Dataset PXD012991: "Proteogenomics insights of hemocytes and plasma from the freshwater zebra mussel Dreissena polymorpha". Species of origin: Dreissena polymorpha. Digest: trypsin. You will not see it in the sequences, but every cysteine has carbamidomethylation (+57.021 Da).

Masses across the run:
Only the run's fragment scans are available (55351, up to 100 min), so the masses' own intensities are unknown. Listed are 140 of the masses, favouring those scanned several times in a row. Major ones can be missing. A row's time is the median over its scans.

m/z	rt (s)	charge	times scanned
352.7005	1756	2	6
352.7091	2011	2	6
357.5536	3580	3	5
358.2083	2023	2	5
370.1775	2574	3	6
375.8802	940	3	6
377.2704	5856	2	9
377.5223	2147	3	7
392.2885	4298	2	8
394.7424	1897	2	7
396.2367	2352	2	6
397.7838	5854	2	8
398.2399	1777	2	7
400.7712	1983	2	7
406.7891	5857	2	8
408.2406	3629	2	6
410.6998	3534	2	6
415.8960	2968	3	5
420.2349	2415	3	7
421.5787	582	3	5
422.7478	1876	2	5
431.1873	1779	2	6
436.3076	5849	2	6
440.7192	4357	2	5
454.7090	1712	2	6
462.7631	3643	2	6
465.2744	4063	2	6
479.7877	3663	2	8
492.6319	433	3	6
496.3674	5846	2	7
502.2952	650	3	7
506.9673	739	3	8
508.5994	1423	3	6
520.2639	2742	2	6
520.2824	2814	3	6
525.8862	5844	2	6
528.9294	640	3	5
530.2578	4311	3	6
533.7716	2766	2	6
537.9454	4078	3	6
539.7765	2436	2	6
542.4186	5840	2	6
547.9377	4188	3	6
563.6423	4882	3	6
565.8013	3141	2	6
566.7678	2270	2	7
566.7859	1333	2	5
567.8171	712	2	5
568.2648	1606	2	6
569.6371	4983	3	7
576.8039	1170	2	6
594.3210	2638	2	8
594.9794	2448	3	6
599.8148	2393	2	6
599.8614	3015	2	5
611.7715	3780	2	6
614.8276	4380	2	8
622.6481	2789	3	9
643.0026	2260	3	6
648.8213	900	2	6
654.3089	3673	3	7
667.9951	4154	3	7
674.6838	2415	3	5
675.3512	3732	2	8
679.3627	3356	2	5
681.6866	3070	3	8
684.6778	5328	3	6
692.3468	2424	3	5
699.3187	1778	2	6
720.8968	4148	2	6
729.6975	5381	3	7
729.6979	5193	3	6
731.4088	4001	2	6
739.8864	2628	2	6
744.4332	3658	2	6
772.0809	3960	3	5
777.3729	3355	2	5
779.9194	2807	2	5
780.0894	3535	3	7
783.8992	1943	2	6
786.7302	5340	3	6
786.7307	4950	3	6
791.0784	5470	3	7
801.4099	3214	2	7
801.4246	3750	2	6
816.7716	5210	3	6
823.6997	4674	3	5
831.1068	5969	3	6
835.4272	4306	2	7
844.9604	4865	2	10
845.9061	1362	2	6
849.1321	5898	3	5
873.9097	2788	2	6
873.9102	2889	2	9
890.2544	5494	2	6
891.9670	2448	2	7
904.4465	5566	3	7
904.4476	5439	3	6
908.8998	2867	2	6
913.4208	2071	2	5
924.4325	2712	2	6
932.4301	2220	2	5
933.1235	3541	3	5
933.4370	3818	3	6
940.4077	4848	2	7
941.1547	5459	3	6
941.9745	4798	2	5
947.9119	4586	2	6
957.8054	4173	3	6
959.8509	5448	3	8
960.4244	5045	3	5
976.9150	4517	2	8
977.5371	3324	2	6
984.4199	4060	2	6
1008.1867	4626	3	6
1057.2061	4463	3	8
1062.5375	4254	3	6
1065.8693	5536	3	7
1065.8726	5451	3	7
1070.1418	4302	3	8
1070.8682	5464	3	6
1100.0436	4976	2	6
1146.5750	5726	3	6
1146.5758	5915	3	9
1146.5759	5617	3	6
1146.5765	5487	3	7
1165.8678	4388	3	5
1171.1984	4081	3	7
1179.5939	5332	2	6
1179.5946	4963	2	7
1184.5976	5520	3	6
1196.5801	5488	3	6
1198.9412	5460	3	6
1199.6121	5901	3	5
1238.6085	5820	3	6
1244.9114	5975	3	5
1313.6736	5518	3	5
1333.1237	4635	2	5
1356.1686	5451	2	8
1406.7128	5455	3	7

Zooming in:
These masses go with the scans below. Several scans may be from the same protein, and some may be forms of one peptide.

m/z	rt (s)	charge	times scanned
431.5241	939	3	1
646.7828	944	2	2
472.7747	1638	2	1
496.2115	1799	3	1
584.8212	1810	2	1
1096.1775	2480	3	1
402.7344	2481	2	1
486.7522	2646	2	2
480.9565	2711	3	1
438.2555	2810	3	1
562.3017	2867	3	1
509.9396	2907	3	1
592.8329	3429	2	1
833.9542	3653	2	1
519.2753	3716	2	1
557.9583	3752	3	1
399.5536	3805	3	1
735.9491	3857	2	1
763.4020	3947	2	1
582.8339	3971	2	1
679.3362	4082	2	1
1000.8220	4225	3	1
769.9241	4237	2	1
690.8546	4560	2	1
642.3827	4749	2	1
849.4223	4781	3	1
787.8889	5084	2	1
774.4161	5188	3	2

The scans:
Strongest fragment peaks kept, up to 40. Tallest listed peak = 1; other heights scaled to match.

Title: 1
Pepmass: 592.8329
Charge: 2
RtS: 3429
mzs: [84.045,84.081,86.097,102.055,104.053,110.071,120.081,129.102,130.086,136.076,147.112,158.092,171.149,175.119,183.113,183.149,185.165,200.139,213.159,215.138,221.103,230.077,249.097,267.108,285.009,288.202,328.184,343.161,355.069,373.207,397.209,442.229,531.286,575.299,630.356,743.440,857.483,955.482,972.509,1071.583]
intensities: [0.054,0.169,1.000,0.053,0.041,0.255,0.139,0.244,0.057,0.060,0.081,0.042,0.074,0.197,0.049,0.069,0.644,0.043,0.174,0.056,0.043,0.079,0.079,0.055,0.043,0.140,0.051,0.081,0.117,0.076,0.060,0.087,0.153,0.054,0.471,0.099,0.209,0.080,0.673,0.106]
Ranked matches:
1) IVDNIVNEIR: 0.99
Protein: Inverted formin-2 (DPMN_113086, A0A9D4QQH9)
Identified fragments: 84.045 is E-H2O immonium | 86.097 is L/I immonium | 102.055 is E immonium | 158.092 is y1-NH3 | 175.119 is y1 | 185.165 is a2 | 213.159 is b2 | 230.077 is DN internal | 288.202 is y2 | 328.184 is b3 | 343.161 is DNI internal | 442.229 is b4 | 531.286 is y4 | 630.356 is y5 | 743.440 is y6 | 857.483 is y7 | 955.482 is y8-NH3 | 972.509 is y8 | 1071.583 is y9

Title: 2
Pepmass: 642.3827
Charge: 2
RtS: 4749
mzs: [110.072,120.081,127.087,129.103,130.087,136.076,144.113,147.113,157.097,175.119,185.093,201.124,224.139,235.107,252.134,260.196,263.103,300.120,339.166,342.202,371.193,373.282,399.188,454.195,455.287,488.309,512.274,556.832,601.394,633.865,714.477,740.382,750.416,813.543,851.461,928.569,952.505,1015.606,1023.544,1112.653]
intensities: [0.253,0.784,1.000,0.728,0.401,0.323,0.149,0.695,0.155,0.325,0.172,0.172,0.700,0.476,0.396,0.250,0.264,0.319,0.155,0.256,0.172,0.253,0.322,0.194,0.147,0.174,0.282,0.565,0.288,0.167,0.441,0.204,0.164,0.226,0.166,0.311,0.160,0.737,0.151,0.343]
Ranked matches:
1) K[Carbamyl]PSDVIIDLIK: 0.90
Protein: Inverted formin-2 (DPMN_113086, A0A9D4QQH9)
Identified fragments: 129.103 is y1-H2O | 130.087 is y1-NH3 | 144.113 is a1 | 147.113 is y1 | 157.097 is PS-CO internal | 185.093 is PS internal | 252.134 is b2-NH3 | 260.196 is y2 | 300.120 is PSD internal | 339.166 is b3-NH3 | 342.202 is IID internal | 373.282 is y3 | 399.188 is PSDV internal | 454.195 is b4-NH3 | 455.287 is IIDL internal | 488.309 is y4 | 512.274 is PSDVI internal | 556.832 is y10++ | 601.394 is y5 | 633.865 is precursor-NH3++ | 714.477 is y6 | 813.543 is y7 | 928.569 is y8 | 1015.606 is y9 | 1112.653 is y10

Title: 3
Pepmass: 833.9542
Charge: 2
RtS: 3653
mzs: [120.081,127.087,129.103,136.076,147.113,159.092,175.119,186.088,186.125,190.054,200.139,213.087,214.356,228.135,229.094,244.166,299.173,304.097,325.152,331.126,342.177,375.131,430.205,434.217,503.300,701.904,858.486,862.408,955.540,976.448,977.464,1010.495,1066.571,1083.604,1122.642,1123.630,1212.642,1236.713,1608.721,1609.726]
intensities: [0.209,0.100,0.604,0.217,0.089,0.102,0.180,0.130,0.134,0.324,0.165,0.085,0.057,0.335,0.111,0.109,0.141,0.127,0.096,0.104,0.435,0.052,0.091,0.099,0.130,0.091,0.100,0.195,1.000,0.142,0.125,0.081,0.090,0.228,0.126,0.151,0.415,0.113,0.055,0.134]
Ranked matches:
1) INNIEQPPTIIMQR: 0.99
Protein: Uncharacterized protein (DPMN_190118, A0A9D4DWR6)
Identified fragments: 175.119 is y1 | 200.139 is a2 | 228.135 is b2 | 229.094 is NN internal | 325.152 is b3-NH3 | 342.177 is b3 | 434.217 is y3 | 858.486 is y7 | 955.540 is y8 | 1066.571 is y9-NH3 | 1083.604 is y9 | 1212.642 is y10

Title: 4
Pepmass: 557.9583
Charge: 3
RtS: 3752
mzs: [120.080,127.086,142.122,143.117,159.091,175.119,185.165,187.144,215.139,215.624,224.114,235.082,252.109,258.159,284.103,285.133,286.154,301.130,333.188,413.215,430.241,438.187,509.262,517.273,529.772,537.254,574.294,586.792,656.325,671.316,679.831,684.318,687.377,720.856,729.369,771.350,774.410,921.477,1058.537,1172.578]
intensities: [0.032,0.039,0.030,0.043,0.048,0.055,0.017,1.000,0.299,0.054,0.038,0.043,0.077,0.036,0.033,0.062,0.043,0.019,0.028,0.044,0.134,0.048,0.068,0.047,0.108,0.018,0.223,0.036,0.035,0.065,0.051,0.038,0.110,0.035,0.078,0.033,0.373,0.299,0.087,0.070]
Ranked matches:
1) TLVWNHFSLGSPASR: 0.99
Protein: Fibrinogen C-terminal domain-containing protein (DPMN_129885, A0A9D4H6P2)
Identified fragments: 120.080 is F immonium | 159.091 is W immonium | 175.119 is y1 | 187.144 is a2 | 215.139 is b2 | 215.624 is y4++ | 224.114 is NH-CO internal | 252.109 is NH internal | 258.159 is VW-CO internal | 285.133 is HF internal | 286.154 is VW internal | 301.130 is WN internal | 333.188 is y3 | 413.215 is y4-NH3 | 430.241 is y4 | 438.187 is WNH internal | 517.273 is y5 | 529.772 is y10++ | 537.254 is VWNH internal | 574.294 is y6 | 586.792 is y11++ | 671.316 is y12-NH3++ | 679.831 is y12++ | 687.377 is y7 | 720.856 is y13-NH3++ | 729.369 is y13++ | 774.410 is y8 | 921.477 is y9 | 1058.537 is y10 | 1172.578 is y11

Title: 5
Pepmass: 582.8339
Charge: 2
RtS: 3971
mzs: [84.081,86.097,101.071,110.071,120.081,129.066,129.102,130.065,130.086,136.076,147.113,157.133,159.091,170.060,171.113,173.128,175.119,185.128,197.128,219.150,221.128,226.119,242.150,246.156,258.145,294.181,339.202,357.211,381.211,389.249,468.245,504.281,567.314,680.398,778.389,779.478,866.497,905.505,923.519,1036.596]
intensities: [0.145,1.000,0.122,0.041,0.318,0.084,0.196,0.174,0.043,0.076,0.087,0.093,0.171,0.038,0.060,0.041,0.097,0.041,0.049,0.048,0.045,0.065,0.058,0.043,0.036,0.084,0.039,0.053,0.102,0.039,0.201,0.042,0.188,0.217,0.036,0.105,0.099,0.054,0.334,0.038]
Ranked matches:
1) GALGSVIVSSFK: 0.99
Protein: Dihydropteridine reductase (DPMN_164088, A0A9D4ITE8)
Identified fragments: 84.081 is K-NH3 immonium | 86.097 is L/I immonium | 101.071 is a2 | 120.081 is F immonium | 129.066 is b2 | 129.102 is y1-H2O | 130.086 is y1-NH3 | 147.113 is y1 | 157.133 is AL-CO internal | 171.113 is LG internal | 185.128 is AL internal | 242.150 is b3 | 258.145 is LGS internal | 294.181 is y2 | 357.211 is LGSV internal | 381.211 is y3 | 468.245 is y4 | 567.314 is y5 | 680.398 is y6 | 866.497 is y8 | 905.505 is y9-H2O | 923.519 is y9 | 1036.596 is y10

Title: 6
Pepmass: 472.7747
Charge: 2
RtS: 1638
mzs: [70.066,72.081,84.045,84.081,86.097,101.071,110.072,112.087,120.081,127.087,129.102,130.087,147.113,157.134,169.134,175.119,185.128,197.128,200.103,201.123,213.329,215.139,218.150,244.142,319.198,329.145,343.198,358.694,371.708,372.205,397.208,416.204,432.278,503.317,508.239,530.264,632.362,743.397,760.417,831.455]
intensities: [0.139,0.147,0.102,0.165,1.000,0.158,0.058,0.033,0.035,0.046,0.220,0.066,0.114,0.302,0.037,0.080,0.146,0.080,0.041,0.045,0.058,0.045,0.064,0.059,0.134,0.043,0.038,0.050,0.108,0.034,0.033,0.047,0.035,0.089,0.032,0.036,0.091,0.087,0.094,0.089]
Ranked matches:
1) LAQEALTAK: 0.99
Protein: Inverted formin-2 (DPMN_113086, A0A9D4QQH9)
Identified fragments: 84.045 is E-H2O immonium | 84.081 is K-NH3 immonium | 86.097 is L/I immonium | 101.071 is Q immonium | 129.102 is y1-H2O | 130.087 is y1-NH3 | 147.113 is y1 | 157.134 is a2 | 185.128 is b2 | 197.128 is LT-H2O internal | 200.103 is AQ internal | 201.123 is y2-NH3 | 215.139 is LT internal | 218.150 is y2 | 319.198 is y3 | 329.145 is AQE internal | 371.708 is y7-H2O++ | 372.205 is y7-NH3++ | 432.278 is y4 | 503.317 is y5 | 632.362 is y6 | 743.397 is y7-NH3 | 760.417 is y7 | 831.455 is y8

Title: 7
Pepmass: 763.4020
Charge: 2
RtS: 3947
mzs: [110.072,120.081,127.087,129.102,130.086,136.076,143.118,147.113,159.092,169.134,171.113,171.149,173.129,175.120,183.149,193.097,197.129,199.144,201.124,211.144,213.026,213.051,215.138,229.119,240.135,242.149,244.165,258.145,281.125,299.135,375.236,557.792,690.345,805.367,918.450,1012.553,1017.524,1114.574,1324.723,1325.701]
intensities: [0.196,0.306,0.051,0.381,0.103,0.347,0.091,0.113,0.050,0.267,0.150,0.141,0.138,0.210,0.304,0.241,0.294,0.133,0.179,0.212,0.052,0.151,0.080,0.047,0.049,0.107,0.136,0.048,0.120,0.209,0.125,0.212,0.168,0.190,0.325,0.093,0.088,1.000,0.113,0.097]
Ranked matches:
1) NSPLPVIDEADISR: 0.90
Protein: Phorbol-ester/DAG-type domain-containing protein (DPMN_114631, A0A9D4KKF4)
Identified fragments: 175.120 is y1 | 281.125 is b3-H2O | 299.135 is b3 | 375.236 is y3 | 557.792 is y10++ | 690.345 is y6 | 805.367 is y7 | 918.450 is y8 | 1017.524 is y9 | 1114.574 is y10 | 1324.723 is y12

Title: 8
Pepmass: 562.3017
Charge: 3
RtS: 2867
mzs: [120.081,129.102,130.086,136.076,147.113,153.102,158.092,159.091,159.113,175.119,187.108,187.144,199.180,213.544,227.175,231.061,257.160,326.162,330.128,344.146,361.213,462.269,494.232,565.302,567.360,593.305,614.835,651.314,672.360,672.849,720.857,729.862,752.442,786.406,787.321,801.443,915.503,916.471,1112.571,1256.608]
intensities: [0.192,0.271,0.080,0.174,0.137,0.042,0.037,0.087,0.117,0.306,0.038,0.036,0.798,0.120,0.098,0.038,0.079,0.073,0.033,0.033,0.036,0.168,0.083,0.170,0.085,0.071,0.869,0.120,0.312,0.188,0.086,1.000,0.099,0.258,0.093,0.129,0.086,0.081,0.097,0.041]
Ranked matches:
1) LIDDVGRDEPITSVR: 0.98
Protein: Uncharacterized protein (DPMN_190118, A0A9D4DWR6)
Identified fragments: 158.092 is y1-NH3 | 159.113 is SV-CO internal | 175.119 is y1 | 187.108 is SV internal | 199.180 is a2 | 227.175 is b2 | 231.061 is DD internal | 257.160 is y2-NH3 | 330.128 is DDV internal | 344.146 is IDD internal | 361.213 is y3 | 462.269 is y4 | 565.302 is y10++ | 614.835 is y11++ | 720.857 is y13-H2O++ | 729.862 is y13++ | 786.406 is y14++ | 801.443 is y7 | 916.471 is y8 | 1112.571 is y10-NH3

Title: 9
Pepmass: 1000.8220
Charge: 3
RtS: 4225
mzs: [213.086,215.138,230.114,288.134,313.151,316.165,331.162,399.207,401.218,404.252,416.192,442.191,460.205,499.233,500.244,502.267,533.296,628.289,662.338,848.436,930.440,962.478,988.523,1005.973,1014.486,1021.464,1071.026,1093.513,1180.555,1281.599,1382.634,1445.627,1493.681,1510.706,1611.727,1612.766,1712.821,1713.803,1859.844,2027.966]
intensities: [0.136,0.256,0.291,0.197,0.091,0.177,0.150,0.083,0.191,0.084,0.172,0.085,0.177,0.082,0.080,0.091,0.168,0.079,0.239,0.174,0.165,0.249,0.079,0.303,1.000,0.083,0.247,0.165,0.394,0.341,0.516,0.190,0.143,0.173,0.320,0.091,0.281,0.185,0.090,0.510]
Ranked matches:
1) TIWTQTEIPAFTTQTTSMNSVEEKEK: 0.99
Protein: Inverted formin-2 (DPMN_113086, A0A9D4QQH9)
Identified fragments: 215.138 is b2 | 230.114 is TQ internal | 288.134 is WT internal | 313.151 is TQT-H2O internal | 316.165 is PAF internal | 331.162 is TQT internal | 401.218 is b3 | 404.252 is y3 | 416.192 is WTQ internal | 460.205 is TQTE internal | 502.267 is b4 | 533.296 is y4 | 662.338 is y5 | 848.436 is y7 | 930.440 is y16++ | 962.478 is y8 | 1005.973 is y18-NH3++ | 1014.486 is y18++ | 1071.026 is y19++ | 1093.513 is y9 | 1180.555 is y10 | 1281.599 is y11 | 1382.634 is y12 | 1493.681 is y13-NH3 | 1510.706 is y13 | 1712.821 is y15 | 1859.844 is y16 | 2027.966 is y18

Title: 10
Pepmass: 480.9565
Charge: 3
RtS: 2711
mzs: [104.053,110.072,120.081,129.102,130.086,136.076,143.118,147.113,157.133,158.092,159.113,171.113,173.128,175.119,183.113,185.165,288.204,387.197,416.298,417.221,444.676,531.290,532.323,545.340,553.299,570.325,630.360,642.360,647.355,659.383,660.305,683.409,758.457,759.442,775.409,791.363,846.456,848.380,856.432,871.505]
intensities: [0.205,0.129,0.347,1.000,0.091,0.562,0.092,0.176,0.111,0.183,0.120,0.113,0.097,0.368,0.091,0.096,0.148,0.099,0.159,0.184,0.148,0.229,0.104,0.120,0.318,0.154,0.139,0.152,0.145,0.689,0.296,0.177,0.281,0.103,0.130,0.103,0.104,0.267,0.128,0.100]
Ranked matches:
1) KIVDNIVNEIRK: 0.99
Protein: Inverted formin-2 (DPMN_113086, A0A9D4QQH9)
Identified fragments: 129.102 is y1-H2O | 130.086 is y1-NH3 | 147.113 is y1 | 416.298 is y3 | 545.340 is y4 | 553.299 is b5-NH3 | 570.325 is b5 | 642.360 is y5-NH3 | 659.383 is y5 | 683.409 is b6 | 758.457 is y6

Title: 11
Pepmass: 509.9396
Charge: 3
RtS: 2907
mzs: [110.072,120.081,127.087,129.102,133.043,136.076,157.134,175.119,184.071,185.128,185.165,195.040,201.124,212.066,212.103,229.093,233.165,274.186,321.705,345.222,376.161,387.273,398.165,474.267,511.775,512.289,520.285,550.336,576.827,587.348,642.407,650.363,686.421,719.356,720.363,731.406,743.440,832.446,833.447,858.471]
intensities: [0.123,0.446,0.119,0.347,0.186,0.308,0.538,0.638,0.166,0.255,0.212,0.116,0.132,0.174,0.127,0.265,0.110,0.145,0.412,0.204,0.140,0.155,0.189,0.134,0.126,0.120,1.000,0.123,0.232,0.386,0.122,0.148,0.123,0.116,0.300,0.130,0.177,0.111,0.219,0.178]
Ranked matches:
1) NNFLPNADLPTRR: 0.90
Protein: ubiquitinyl hydrolase 1 (DPMN_141153, A0A9D4GCV2)
Identified fragments: 120.081 is F immonium | 175.119 is y1 | 212.066 is b2-NH3 | 212.103 is PN internal | 229.093 is b2 | 321.705 is y5++ | 376.161 is b3 | 398.165 is PNAD internal | 511.775 is y9-NH3++ | 512.289 is y4-NH3 | 520.285 is y9++ | 576.827 is y10++ | 642.407 is y5 | 650.363 is y11++

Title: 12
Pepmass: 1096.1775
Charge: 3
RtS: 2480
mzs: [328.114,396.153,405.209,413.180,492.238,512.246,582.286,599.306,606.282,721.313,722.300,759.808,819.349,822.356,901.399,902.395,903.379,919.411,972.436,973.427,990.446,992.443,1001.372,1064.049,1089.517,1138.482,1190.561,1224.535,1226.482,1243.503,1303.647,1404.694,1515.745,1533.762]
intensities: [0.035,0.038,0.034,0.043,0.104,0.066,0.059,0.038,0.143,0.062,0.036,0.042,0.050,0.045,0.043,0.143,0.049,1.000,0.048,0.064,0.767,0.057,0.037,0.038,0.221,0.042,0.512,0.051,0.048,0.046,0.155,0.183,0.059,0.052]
Ranked matches:
1) QIKDNPDDDN[Deamidated]SPSNNVQTITVAPTDNSSGNK: 0.40
2) QIKDN[Deamidated]PDDDNSPSNNVQTITVAPTDNSSGNK: 0.20
3) QIKDNPDDDNSPSNNVQTITVAPTDNSSGNK as its M+1 isotope: 0.15
4) Q[Deamidated]IKDNPDDDNSPSNNVQTITVAPTDNSSGNK: 0.10
Deamidation and a 13C precursor both add about 1 Da.
Protein: Ras-related protein Rab-11A (DPMN_038394, A0A9D4MGM6)
Identified fragments under the best match: 328.114 is PDD internal | 405.209 is y4 | 413.180 is PSNN internal | 492.238 is y5 | 512.246 is PSNNV internal | 582.286 is b5-NH3 | 606.282 is y6 | 721.313 is y7 | 822.356 is y8 | 901.399 is y9-H2O | 919.411 is y9 | 972.436 is y10-H2O | 973.427 is y10-NH3 | 990.446 is y10 | 1089.517 is y11 | 1190.561 is y12 | 1226.482 is b11-NH3 | 1243.503 is b11 | 1303.647 is y13 | 1404.694 is y14

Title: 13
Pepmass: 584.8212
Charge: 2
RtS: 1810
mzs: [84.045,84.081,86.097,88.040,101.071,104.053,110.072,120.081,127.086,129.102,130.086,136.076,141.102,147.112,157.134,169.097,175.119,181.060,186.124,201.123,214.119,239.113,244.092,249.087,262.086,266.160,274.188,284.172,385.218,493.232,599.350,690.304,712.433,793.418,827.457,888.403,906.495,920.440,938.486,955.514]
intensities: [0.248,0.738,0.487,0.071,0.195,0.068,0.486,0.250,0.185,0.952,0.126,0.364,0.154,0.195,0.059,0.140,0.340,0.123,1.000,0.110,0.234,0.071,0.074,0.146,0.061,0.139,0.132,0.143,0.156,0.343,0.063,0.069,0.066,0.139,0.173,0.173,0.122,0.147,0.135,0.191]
Ranked matches:
1) NVQDLTITHK: 0.99
Protein: ubiquitinyl hydrolase 1 (DPMN_141153, A0A9D4GCV2)
Identified fragments: 84.045 is Q-NH3 immonium | 84.081 is K-NH3 immonium | 86.097 is L/I immonium | 88.040 is D immonium | 101.071 is Q immonium | 110.072 is H immonium | 129.102 is y1-H2O | 130.086 is y1-NH3 | 147.112 is y1 | 186.124 is a2 | 214.119 is b2 | 266.160 is y2-H2O | 284.172 is y2 | 385.218 is y3 | 599.350 is y5 | 712.433 is y6 | 827.457 is y7 | 938.486 is y8-NH3 | 955.514 is y8

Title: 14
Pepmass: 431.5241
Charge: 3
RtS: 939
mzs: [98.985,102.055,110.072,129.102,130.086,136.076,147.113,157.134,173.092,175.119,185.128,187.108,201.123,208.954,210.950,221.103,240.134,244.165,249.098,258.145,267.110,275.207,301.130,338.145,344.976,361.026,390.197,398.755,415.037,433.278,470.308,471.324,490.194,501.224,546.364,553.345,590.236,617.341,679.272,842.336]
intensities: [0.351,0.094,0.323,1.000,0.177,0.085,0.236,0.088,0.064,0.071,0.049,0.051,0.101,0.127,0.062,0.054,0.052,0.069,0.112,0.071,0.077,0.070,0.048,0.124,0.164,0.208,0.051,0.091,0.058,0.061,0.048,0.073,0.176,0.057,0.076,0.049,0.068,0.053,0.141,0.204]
Ranked matches:
1) LAEHYCENEK: 0.99
Protein: Inverted formin-2 (DPMN_113086, A0A9D4QQH9)
Identified fragments: 102.055 is E immonium | 110.072 is H immonium | 129.102 is y1-H2O | 130.086 is y1-NH3 | 136.076 is Y immonium | 147.113 is y1 | 157.134 is a2 | 185.128 is b2 | 258.145 is y2-H2O | 338.145 is AEH internal | 390.197 is y3 | 490.194 is y7++ | 501.224 is y4-H2O | 590.236 is y9++ | 679.272 is y5 | 842.336 is y6

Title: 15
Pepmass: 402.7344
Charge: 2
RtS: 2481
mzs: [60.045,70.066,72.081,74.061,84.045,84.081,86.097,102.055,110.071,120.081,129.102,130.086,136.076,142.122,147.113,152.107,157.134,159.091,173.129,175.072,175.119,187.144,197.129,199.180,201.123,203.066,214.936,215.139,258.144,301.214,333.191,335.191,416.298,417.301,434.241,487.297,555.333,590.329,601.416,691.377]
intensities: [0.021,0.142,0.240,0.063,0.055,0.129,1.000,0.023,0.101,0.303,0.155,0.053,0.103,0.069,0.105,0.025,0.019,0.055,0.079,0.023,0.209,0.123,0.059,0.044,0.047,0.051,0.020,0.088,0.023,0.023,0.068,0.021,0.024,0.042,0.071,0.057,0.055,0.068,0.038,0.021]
Ranked matches:
1) LTGVTWK: 0.80
Protein: Calpain catalytic domain-containing protein (DPMN_135896, A0A9D4G2D6), if the peptide is right
Identified fragments: 72.081 is V immonium | 74.061 is T immonium | 84.081 is K-NH3 immonium | 86.097 is L/I immonium | 129.102 is y1-H2O | 130.086 is y1-NH3 | 147.113 is y1 | 159.091 is W immonium | 173.129 is VT-CO internal | 187.144 is a2 | 197.129 is b2-H2O | 201.123 is VT internal | 215.139 is b2 | 258.144 is TGV internal | 333.191 is y2 | 434.241 is y3 | 590.329 is y5 | 691.377 is y6

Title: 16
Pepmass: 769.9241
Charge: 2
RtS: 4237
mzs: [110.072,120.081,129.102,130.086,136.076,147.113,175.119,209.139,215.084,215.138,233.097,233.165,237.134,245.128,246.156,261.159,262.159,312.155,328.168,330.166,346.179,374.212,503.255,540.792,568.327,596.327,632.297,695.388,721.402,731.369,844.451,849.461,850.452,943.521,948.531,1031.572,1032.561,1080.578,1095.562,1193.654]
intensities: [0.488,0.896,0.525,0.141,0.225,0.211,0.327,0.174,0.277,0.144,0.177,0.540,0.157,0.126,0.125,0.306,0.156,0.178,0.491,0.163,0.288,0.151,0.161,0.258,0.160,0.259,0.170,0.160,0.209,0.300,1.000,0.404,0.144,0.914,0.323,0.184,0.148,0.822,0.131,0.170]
Ranked matches:
1) MTLLHVLVEEAQR: 0.99
Protein: Inverted formin-2 (DPMN_113086, A0A9D4QQH9)
Identified fragments: 110.072 is H immonium | 175.119 is y1 | 209.139 is HV-CO internal | 215.084 is b2-H2O | 233.097 is b2 | 237.134 is HV internal | 328.168 is b3-H2O | 346.179 is b3 | 374.212 is y3 | 503.255 is y4 | 540.792 is y9++ | 568.327 is a5 | 596.327 is b5 | 632.297 is y5 | 695.388 is b6 | 731.369 is y6 | 844.451 is y7 | 943.521 is y8 | 1080.578 is y9 | 1193.654 is y10
Likely also present: LTDIM[Oxidation]VQFQALSR (2+, m/z 769.41): 215.138 is b2 | 330.166 is b3 | 721.402 is y6 | 849.461 is y7 | 948.531 is y8 | 1095.562 is y9

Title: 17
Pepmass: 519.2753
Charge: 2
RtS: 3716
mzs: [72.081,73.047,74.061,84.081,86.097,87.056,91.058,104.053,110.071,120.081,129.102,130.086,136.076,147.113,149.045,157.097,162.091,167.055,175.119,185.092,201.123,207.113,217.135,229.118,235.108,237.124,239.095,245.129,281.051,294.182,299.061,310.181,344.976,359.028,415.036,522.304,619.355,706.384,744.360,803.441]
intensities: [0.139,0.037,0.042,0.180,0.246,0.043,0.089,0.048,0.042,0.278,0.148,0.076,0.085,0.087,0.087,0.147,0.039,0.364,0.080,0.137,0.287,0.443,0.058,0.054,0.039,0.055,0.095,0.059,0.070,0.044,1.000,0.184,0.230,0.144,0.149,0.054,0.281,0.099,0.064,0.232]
Ranked matches:
1) SFPSPFISR: 0.99
Protein: YLP motif-containing protein 1 (DPMN_097468, A0A9D4R5F6)
Identified fragments: 86.097 is L/I immonium | 120.081 is F immonium | 175.119 is y1 | 207.113 is a2 | 235.108 is b2 | 310.181 is y5++ | 522.304 is y4 | 619.355 is y5 | 706.384 is y6 | 803.441 is y7

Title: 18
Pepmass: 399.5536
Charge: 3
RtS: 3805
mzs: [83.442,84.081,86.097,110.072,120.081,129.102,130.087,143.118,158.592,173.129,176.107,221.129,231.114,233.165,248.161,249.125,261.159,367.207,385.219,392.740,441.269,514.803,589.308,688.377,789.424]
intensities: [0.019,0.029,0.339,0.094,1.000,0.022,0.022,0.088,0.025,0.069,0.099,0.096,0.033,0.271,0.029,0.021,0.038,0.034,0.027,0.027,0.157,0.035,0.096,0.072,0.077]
Ranked matches:
1) FLFTVGFHTK: 0.99
Protein: ubiquitinyl hydrolase 1 (DPMN_141153, A0A9D4GCV2)
Identified fragments: 84.081 is K-NH3 immonium | 86.097 is L/I immonium | 110.072 is H immonium | 120.081 is F immonium | 129.102 is y1-H2O | 130.087 is y1-NH3 | 221.129 is FT-CO internal | 231.114 is FT-H2O internal | 233.165 is a2 | 248.161 is y2 | 249.125 is FT internal | 261.159 is b2 | 367.207 is y3-H2O | 385.219 is y3 | 589.308 is y5 | 688.377 is y6 | 789.424 is y7

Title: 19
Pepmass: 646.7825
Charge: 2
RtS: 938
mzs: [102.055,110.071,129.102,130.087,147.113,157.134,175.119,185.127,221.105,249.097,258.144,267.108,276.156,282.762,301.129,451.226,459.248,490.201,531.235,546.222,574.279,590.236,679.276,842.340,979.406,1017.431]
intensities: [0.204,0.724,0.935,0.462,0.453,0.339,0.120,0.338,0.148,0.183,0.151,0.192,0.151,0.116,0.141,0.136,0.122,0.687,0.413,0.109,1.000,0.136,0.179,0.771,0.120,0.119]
Same neutral mass as scan 14, at another charge and at about the same time. Recurring here: scan 14's b2, y1, y5, y6, y7++ and y9++.
Ranked matches:
1) LAEHYCENEK: 0.99
Protein: Inverted formin-2 (DPMN_113086, A0A9D4QQH9)
Identified fragments: 102.055 is E immonium | 110.071 is H immonium | 129.102 is y1-H2O | 130.087 is y1-NH3 | 147.113 is y1 | 157.134 is a2 | 185.127 is b2 | 249.097 is EH-H2O internal | 258.144 is y2-H2O | 267.108 is EH internal | 276.156 is y2 | 301.129 is HY internal | 451.226 is b4 | 490.201 is y7++ | 590.236 is y9++ | 679.276 is y5 | 842.340 is y6 | 979.406 is y7

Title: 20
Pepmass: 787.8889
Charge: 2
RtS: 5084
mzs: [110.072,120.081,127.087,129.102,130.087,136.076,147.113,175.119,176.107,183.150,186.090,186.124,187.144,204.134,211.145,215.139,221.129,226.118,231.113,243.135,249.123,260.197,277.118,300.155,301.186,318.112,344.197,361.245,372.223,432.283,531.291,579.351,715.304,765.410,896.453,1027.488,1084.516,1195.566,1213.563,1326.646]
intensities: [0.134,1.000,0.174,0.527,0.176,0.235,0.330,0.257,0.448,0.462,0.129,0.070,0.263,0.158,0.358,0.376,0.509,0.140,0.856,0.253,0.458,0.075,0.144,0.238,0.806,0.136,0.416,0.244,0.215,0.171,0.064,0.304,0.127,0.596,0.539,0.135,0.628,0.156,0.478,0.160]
Ranked matches:
1) FTLEGMMGEFATLK: 0.90
Protein: Inverted formin-2 (DPMN_113086, A0A9D4QQH9)
Identified fragments: 120.081 is F immonium | 129.102 is y1-H2O | 130.087 is y1-NH3 | 147.113 is y1 | 187.144 is TL-CO internal | 215.139 is TL internal | 221.129 is a2 | 231.113 is b2-H2O | 243.135 is LE internal | 249.123 is b2 | 260.197 is y2 | 277.118 is EF internal | 300.155 is LEG internal | 318.112 is EGM internal | 344.197 is b3-H2O | 361.245 is y3 | 432.283 is y4 | 579.351 is y5 | 765.410 is y7 | 896.453 is y8 | 1027.488 is y9 | 1084.516 is y10 | 1213.563 is y11 | 1326.646 is y12

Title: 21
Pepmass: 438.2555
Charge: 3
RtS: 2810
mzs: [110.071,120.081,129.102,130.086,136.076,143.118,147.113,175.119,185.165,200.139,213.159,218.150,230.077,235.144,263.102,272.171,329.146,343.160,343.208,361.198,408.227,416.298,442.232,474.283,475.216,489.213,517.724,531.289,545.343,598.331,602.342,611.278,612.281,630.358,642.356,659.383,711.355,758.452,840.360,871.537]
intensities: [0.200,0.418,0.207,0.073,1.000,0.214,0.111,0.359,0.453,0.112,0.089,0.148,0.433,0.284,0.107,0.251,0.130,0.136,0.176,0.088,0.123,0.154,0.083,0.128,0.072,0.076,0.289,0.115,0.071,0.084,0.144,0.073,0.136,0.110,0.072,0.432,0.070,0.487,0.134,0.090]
Against scan 1, this peptide measures about 128.09 Da heavier. The peaks in common include scan 1's b2 and b4. Moved by the same mass: scan 1's y2 to 416.298 (y3 here), y4 to 659.383 (y5 here), y5 to 758.452 (y6 here), y6 to 871.537 (y7 here).
Ranked matches:
1) IVDNIVNEIRK: 0.90
Protein: Inverted formin-2 (DPMN_113086, A0A9D4QQH9)
Identified fragments: 129.102 is y1-H2O | 130.086 is y1-NH3 | 147.113 is y1 | 185.165 is a2 | 200.139 is y3-NH3++ | 213.159 is b2 | 329.146 is VDN internal | 343.160 is DNI internal | 416.298 is y3 | 442.232 is b4 | 545.343 is y4 | 642.356 is y5-NH3 | 659.383 is y5 | 758.452 is y6 | 871.537 is y7

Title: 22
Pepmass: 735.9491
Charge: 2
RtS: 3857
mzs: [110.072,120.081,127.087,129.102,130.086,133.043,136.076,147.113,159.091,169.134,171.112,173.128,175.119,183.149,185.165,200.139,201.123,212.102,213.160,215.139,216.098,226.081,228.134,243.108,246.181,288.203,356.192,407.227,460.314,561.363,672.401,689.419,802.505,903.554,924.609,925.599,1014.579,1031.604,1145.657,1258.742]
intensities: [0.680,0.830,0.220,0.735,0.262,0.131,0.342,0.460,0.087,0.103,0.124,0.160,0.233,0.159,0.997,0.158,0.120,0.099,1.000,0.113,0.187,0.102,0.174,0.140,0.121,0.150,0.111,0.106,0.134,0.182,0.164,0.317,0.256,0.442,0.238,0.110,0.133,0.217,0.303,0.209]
Ranked matches:
1) LVLNQTIQTTLVK: 0.99
Protein: SH2 domain-containing protein (DPMN_066547, A0A9D4BS50)
Identified fragments: 129.102 is y1-H2O | 130.086 is y1-NH3 | 147.113 is y1 | 185.165 is a2 | 200.139 is LN-CO internal | 213.160 is b2 | 215.139 is TI internal | 228.134 is LN internal | 243.108 is NQ internal | 246.181 is y2 | 356.192 is LNQ internal | 460.314 is y4 | 561.363 is y5 | 672.401 is y6-NH3 | 689.419 is y6 | 802.505 is y7 | 903.554 is y8 | 1014.579 is y9-NH3 | 1031.604 is y9 | 1145.657 is y10 | 1258.742 is y11

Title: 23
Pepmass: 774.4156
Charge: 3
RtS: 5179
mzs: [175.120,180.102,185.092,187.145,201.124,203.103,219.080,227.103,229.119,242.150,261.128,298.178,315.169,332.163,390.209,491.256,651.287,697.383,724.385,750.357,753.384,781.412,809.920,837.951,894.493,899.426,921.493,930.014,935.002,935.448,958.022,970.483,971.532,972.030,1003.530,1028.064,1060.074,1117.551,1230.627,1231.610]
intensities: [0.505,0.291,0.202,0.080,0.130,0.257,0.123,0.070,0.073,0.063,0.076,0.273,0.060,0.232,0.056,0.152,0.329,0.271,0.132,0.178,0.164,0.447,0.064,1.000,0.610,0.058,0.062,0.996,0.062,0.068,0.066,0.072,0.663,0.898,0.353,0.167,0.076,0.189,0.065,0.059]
Ranked matches:
1) TTIM[Oxidation]ALINSIIFANENIRDR: 0.90
Protein: Inverted formin-2 (DPMN_113086, A0A9D4QQH9)
Identified fragments: 175.120 is y1 | 185.092 is b2-H2O | 201.124 is SI internal | 203.103 is b2 | 219.080 is M[Oxidation]A internal | 261.128 is IM[Oxidation] internal | 298.178 is b3-H2O | 315.169 is INS internal | 332.163 is IM[Oxidation]A internal | 724.385 is y12++ | 781.412 is y13++ | 837.951 is y14++ | 894.493 is y15++ | 899.426 is y7-NH3 | 921.493 is y16-NH3++ | 930.014 is y16++ | 970.483 is y8-NH3 | 971.532 is y17-CH4SO++ | 972.030 is y17-CH4SO++ isotope | 1003.530 is y17++ | 1060.074 is y18++ | 1117.551 is y9-NH3 | 1230.627 is y10-NH3

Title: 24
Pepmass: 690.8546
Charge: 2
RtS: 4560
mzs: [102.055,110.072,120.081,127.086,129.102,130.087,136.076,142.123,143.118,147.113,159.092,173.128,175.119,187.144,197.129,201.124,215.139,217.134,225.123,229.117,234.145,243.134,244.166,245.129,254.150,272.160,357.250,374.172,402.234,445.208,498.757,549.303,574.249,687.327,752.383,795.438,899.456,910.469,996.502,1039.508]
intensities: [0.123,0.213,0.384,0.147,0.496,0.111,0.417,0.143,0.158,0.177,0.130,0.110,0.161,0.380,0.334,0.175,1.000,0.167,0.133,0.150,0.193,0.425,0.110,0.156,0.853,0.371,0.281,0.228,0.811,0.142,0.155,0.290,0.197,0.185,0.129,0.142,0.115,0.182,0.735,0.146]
Ranked matches:
1) ELVEDFVFPASK: 0.99
Protein: ubiquitinyl hydrolase 1 (DPMN_141153, A0A9D4GCV2)
Identified fragments: 102.055 is a1 | 120.081 is F immonium | 129.102 is y1-H2O | 130.087 is y1-NH3 | 147.113 is y1 | 215.139 is a2 | 225.123 is b2-H2O | 234.145 is y2 | 243.134 is b2 | 402.234 is y4 | 549.303 is y5 | 795.438 is y7 | 910.469 is y8 | 1039.508 is y9

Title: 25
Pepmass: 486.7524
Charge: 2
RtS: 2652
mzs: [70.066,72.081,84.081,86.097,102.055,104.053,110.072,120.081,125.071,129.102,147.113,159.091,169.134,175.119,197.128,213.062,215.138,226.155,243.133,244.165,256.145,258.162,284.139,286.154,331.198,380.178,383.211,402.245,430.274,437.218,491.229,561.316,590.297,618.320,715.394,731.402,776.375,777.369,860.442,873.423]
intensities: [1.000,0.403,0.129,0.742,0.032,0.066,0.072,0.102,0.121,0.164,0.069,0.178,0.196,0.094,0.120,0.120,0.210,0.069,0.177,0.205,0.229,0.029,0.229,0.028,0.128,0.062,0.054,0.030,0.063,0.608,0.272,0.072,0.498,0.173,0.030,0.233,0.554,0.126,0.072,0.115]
Ranked matches:
1) VPWVCSPK: 0.99
Protein: Uncharacterized protein (DPMN_017991, A0A9D4NHY1)
Identified fragments: 70.066 is P immonium | 72.081 is V immonium | 84.081 is K-NH3 immonium | 129.102 is y1-H2O | 147.113 is y1 | 159.091 is W immonium | 169.134 is a2 | 197.128 is b2 | 226.155 is y2-H2O | 244.165 is y2 | 256.145 is PW-CO internal | 258.162 is WV-CO internal | 284.139 is PW internal | 286.154 is WV internal | 331.198 is y3 | 380.178 is y6-NH3++ | 383.211 is b3 | 437.218 is y7++ | 491.229 is y4 | 590.297 is y5 | 776.375 is y6 | 873.423 is y7

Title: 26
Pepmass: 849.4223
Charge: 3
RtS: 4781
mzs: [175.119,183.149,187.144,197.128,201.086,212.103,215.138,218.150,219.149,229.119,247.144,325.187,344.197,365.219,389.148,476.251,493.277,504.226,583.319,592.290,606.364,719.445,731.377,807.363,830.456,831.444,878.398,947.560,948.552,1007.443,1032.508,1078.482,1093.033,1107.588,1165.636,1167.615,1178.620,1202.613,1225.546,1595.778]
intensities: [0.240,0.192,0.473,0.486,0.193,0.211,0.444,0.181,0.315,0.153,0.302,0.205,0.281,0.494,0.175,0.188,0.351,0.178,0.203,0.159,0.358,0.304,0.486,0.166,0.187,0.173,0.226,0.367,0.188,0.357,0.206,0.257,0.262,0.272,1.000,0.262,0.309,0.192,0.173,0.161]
Ranked matches:
1) LTFPNLEHTDAEACVELLQFAK: 0.90
Protein: Inverted formin-2 (DPMN_113086, A0A9D4QQH9)
Identified fragments: 187.144 is a2 | 197.128 is b2-H2O | 201.086 is AE internal | 212.103 is PN internal | 215.138 is b2 | 218.150 is y2 | 229.119 is VE internal | 247.144 is y4++ | 325.187 is PNL internal | 344.197 is b3-H2O | 365.219 is y3 | 389.148 is CVE internal | 476.251 is y4-NH3 | 493.277 is y4 | 606.364 is y5 | 719.445 is y6 | 947.560 is y8 | 1093.033 is y19++ | 1107.588 is y9 | 1178.620 is y10

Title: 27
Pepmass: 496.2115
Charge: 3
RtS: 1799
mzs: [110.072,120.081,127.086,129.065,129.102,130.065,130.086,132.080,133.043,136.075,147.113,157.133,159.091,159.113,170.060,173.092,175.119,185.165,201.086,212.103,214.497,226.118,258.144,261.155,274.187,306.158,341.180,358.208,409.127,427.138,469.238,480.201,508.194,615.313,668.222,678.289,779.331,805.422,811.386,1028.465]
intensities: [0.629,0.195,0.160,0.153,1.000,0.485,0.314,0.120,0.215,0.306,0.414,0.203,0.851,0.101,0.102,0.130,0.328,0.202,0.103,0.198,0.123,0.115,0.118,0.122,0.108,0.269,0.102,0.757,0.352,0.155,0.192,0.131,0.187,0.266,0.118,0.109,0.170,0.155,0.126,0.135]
Ranked matches:
1) ECHVCWGAEPNK: 0.90
Protein: Uncharacterized protein (DPMN_017991, A0A9D4NHY1)
Identified fragments: 110.072 is H immonium | 129.065 is GA internal | 129.102 is y1-H2O | 130.086 is y1-NH3 | 133.043 is C(cam) immonium | 147.113 is y1 | 159.091 is W immonium | 173.092 is AE-CO internal | 201.086 is AE internal | 212.103 is PN internal | 261.155 is y2 | 341.180 is y3-NH3 | 358.208 is y3 | 409.127 is b3-H2O | 427.138 is b3 | 469.238 is y4-H2O | 508.194 is b4-H2O | 615.313 is y6 | 668.222 is b5-H2O

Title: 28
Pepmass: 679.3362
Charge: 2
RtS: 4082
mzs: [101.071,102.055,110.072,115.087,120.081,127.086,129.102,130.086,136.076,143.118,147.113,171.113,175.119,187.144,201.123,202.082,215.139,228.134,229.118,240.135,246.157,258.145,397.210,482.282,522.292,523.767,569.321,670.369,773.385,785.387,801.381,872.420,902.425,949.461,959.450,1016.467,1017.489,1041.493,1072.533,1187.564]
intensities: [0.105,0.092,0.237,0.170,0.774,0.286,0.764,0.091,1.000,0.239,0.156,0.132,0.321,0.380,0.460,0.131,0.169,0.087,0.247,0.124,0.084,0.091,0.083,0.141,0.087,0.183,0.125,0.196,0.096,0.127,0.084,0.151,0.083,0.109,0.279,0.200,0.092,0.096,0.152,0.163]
Ranked matches:
1) DLINETFQSYK: 0.99
Protein: Brain tumor protein (DPMN_113056, A0A9D4QQG7)
Identified fragments: 101.071 is Q immonium | 102.055 is E immonium | 120.081 is F immonium | 129.102 is y1-H2O | 130.086 is y1-NH3 | 136.076 is Y immonium | 147.113 is y1 | 201.123 is a2 | 229.118 is b2 | 397.210 is y3 | 773.385 is y6 | 902.425 is y7 | 1016.467 is y8

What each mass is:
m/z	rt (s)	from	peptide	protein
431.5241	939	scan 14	LAEHYCENEK	Inverted formin-2 (A0A9D4QQH9)
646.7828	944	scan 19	LAEHYCENEK	Inverted formin-2 (A0A9D4QQH9)
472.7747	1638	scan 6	LAQEALTAK	Inverted formin-2 (A0A9D4QQH9)
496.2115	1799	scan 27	ECHVCWGAEPNK	Uncharacterized protein (A0A9D4NHY1)
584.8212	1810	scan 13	NVQDLTITHK	ubiquitinyl hydrolase 1 (A0A9D4GCV2)
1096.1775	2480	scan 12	QIKDNPDDDN[Deamidated]SPSNNVQTITVAPTDNSSGNK (uncertain)	Ras-related protein Rab-11A (A0A9D4MGM6)
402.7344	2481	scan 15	LTGVTWK (uncertain)	Calpain catalytic domain-containing protein (A0A9D4G2D6), if the peptide is right
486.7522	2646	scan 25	VPWVCSPK	Uncharacterized protein (A0A9D4NHY1)
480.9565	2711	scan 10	KIVDNIVNEIRK	Inverted formin-2 (A0A9D4QQH9)
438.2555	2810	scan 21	IVDNIVNEIRK	Inverted formin-2 (A0A9D4QQH9)
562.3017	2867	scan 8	LIDDVGRDEPITSVR	Uncharacterized protein (A0A9D4DWR6)
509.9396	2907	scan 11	NNFLPNADLPTRR	ubiquitinyl hydrolase 1 (A0A9D4GCV2)
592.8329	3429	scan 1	IVDNIVNEIR	Inverted formin-2 (A0A9D4QQH9)
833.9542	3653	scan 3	INNIEQPPTIIMQR	Uncharacterized protein (A0A9D4DWR6)
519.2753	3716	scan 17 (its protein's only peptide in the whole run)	SFPSPFISR	YLP motif-containing protein 1 (A0A9D4R5F6) (rests on one peptide)
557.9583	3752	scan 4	TLVWNHFSLGSPASR	Fibrinogen C-terminal domain-containing protein (A0A9D4H6P2)
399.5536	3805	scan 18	FLFTVGFHTK	ubiquitinyl hydrolase 1 (A0A9D4GCV2)
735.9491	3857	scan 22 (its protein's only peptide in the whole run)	LVLNQTIQTTLVK	SH2 domain-containing protein (A0A9D4BS50) (rests on one peptide)
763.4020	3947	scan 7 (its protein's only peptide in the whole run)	NSPLPVIDEADISR	Phorbol-ester/DAG-type domain-containing protein (A0A9D4KKF4) (rests on one peptide)
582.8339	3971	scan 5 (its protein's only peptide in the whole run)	GALGSVIVSSFK	Dihydropteridine reductase (A0A9D4ITE8) (rests on one peptide)
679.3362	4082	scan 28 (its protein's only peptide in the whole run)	DLINETFQSYK	Brain tumor protein (A0A9D4QQG7) (rests on one peptide)
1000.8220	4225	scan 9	TIWTQTEIPAFTTQTTSMNSVEEKEK	Inverted formin-2 (A0A9D4QQH9)
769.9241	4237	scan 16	MTLLHVLVEEAQR	Inverted formin-2 (A0A9D4QQH9)
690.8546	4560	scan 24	ELVEDFVFPASK	ubiquitinyl hydrolase 1 (A0A9D4GCV2)
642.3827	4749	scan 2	K[Carbamyl]PSDVIIDLIK	Inverted formin-2 (A0A9D4QQH9)
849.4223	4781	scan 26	LTFPNLEHTDAEACVELLQFAK	Inverted formin-2 (A0A9D4QQH9)
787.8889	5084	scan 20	FTLEGMMGEFATLK	Inverted formin-2 (A0A9D4QQH9)
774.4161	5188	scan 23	TTIM[Oxidation]ALINSIIFANENIRDR	Inverted formin-2 (A0A9D4QQH9)

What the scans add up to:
- Scans 1, 2, 6, 9, 10, 14, 16, 19, 20, 21, 23 and 26: 11 peptides of Inverted formin-2 (DPMN_113086, A0A9D4QQH9). These scans cover residues 177-202, 271-292, 441-460, 565-573, 812-822, 960-972, 994-1007, 1056-1065 and 1127-1138 of its 1162 residues.
- Scans 3 and 8: 2 peptides of Uncharacterized protein (DPMN_190118, A0A9D4DWR6). These scans cover residues 29-43 and 82-95 of its 178 residues.
- Scans 11, 13, 18 and 24: 4 peptides of ubiquitinyl hydrolase 1 (DPMN_141153, A0A9D4GCV2). These scans cover residues 1150-1162, 1471-1482, 1957-1966 and 2040-2049 of its 2545 residues.
- Scans 25 and 27: 2 peptides of Uncharacterized protein (DPMN_017991, A0A9D4NHY1). These scans cover residues 57-76 of its 179 residues.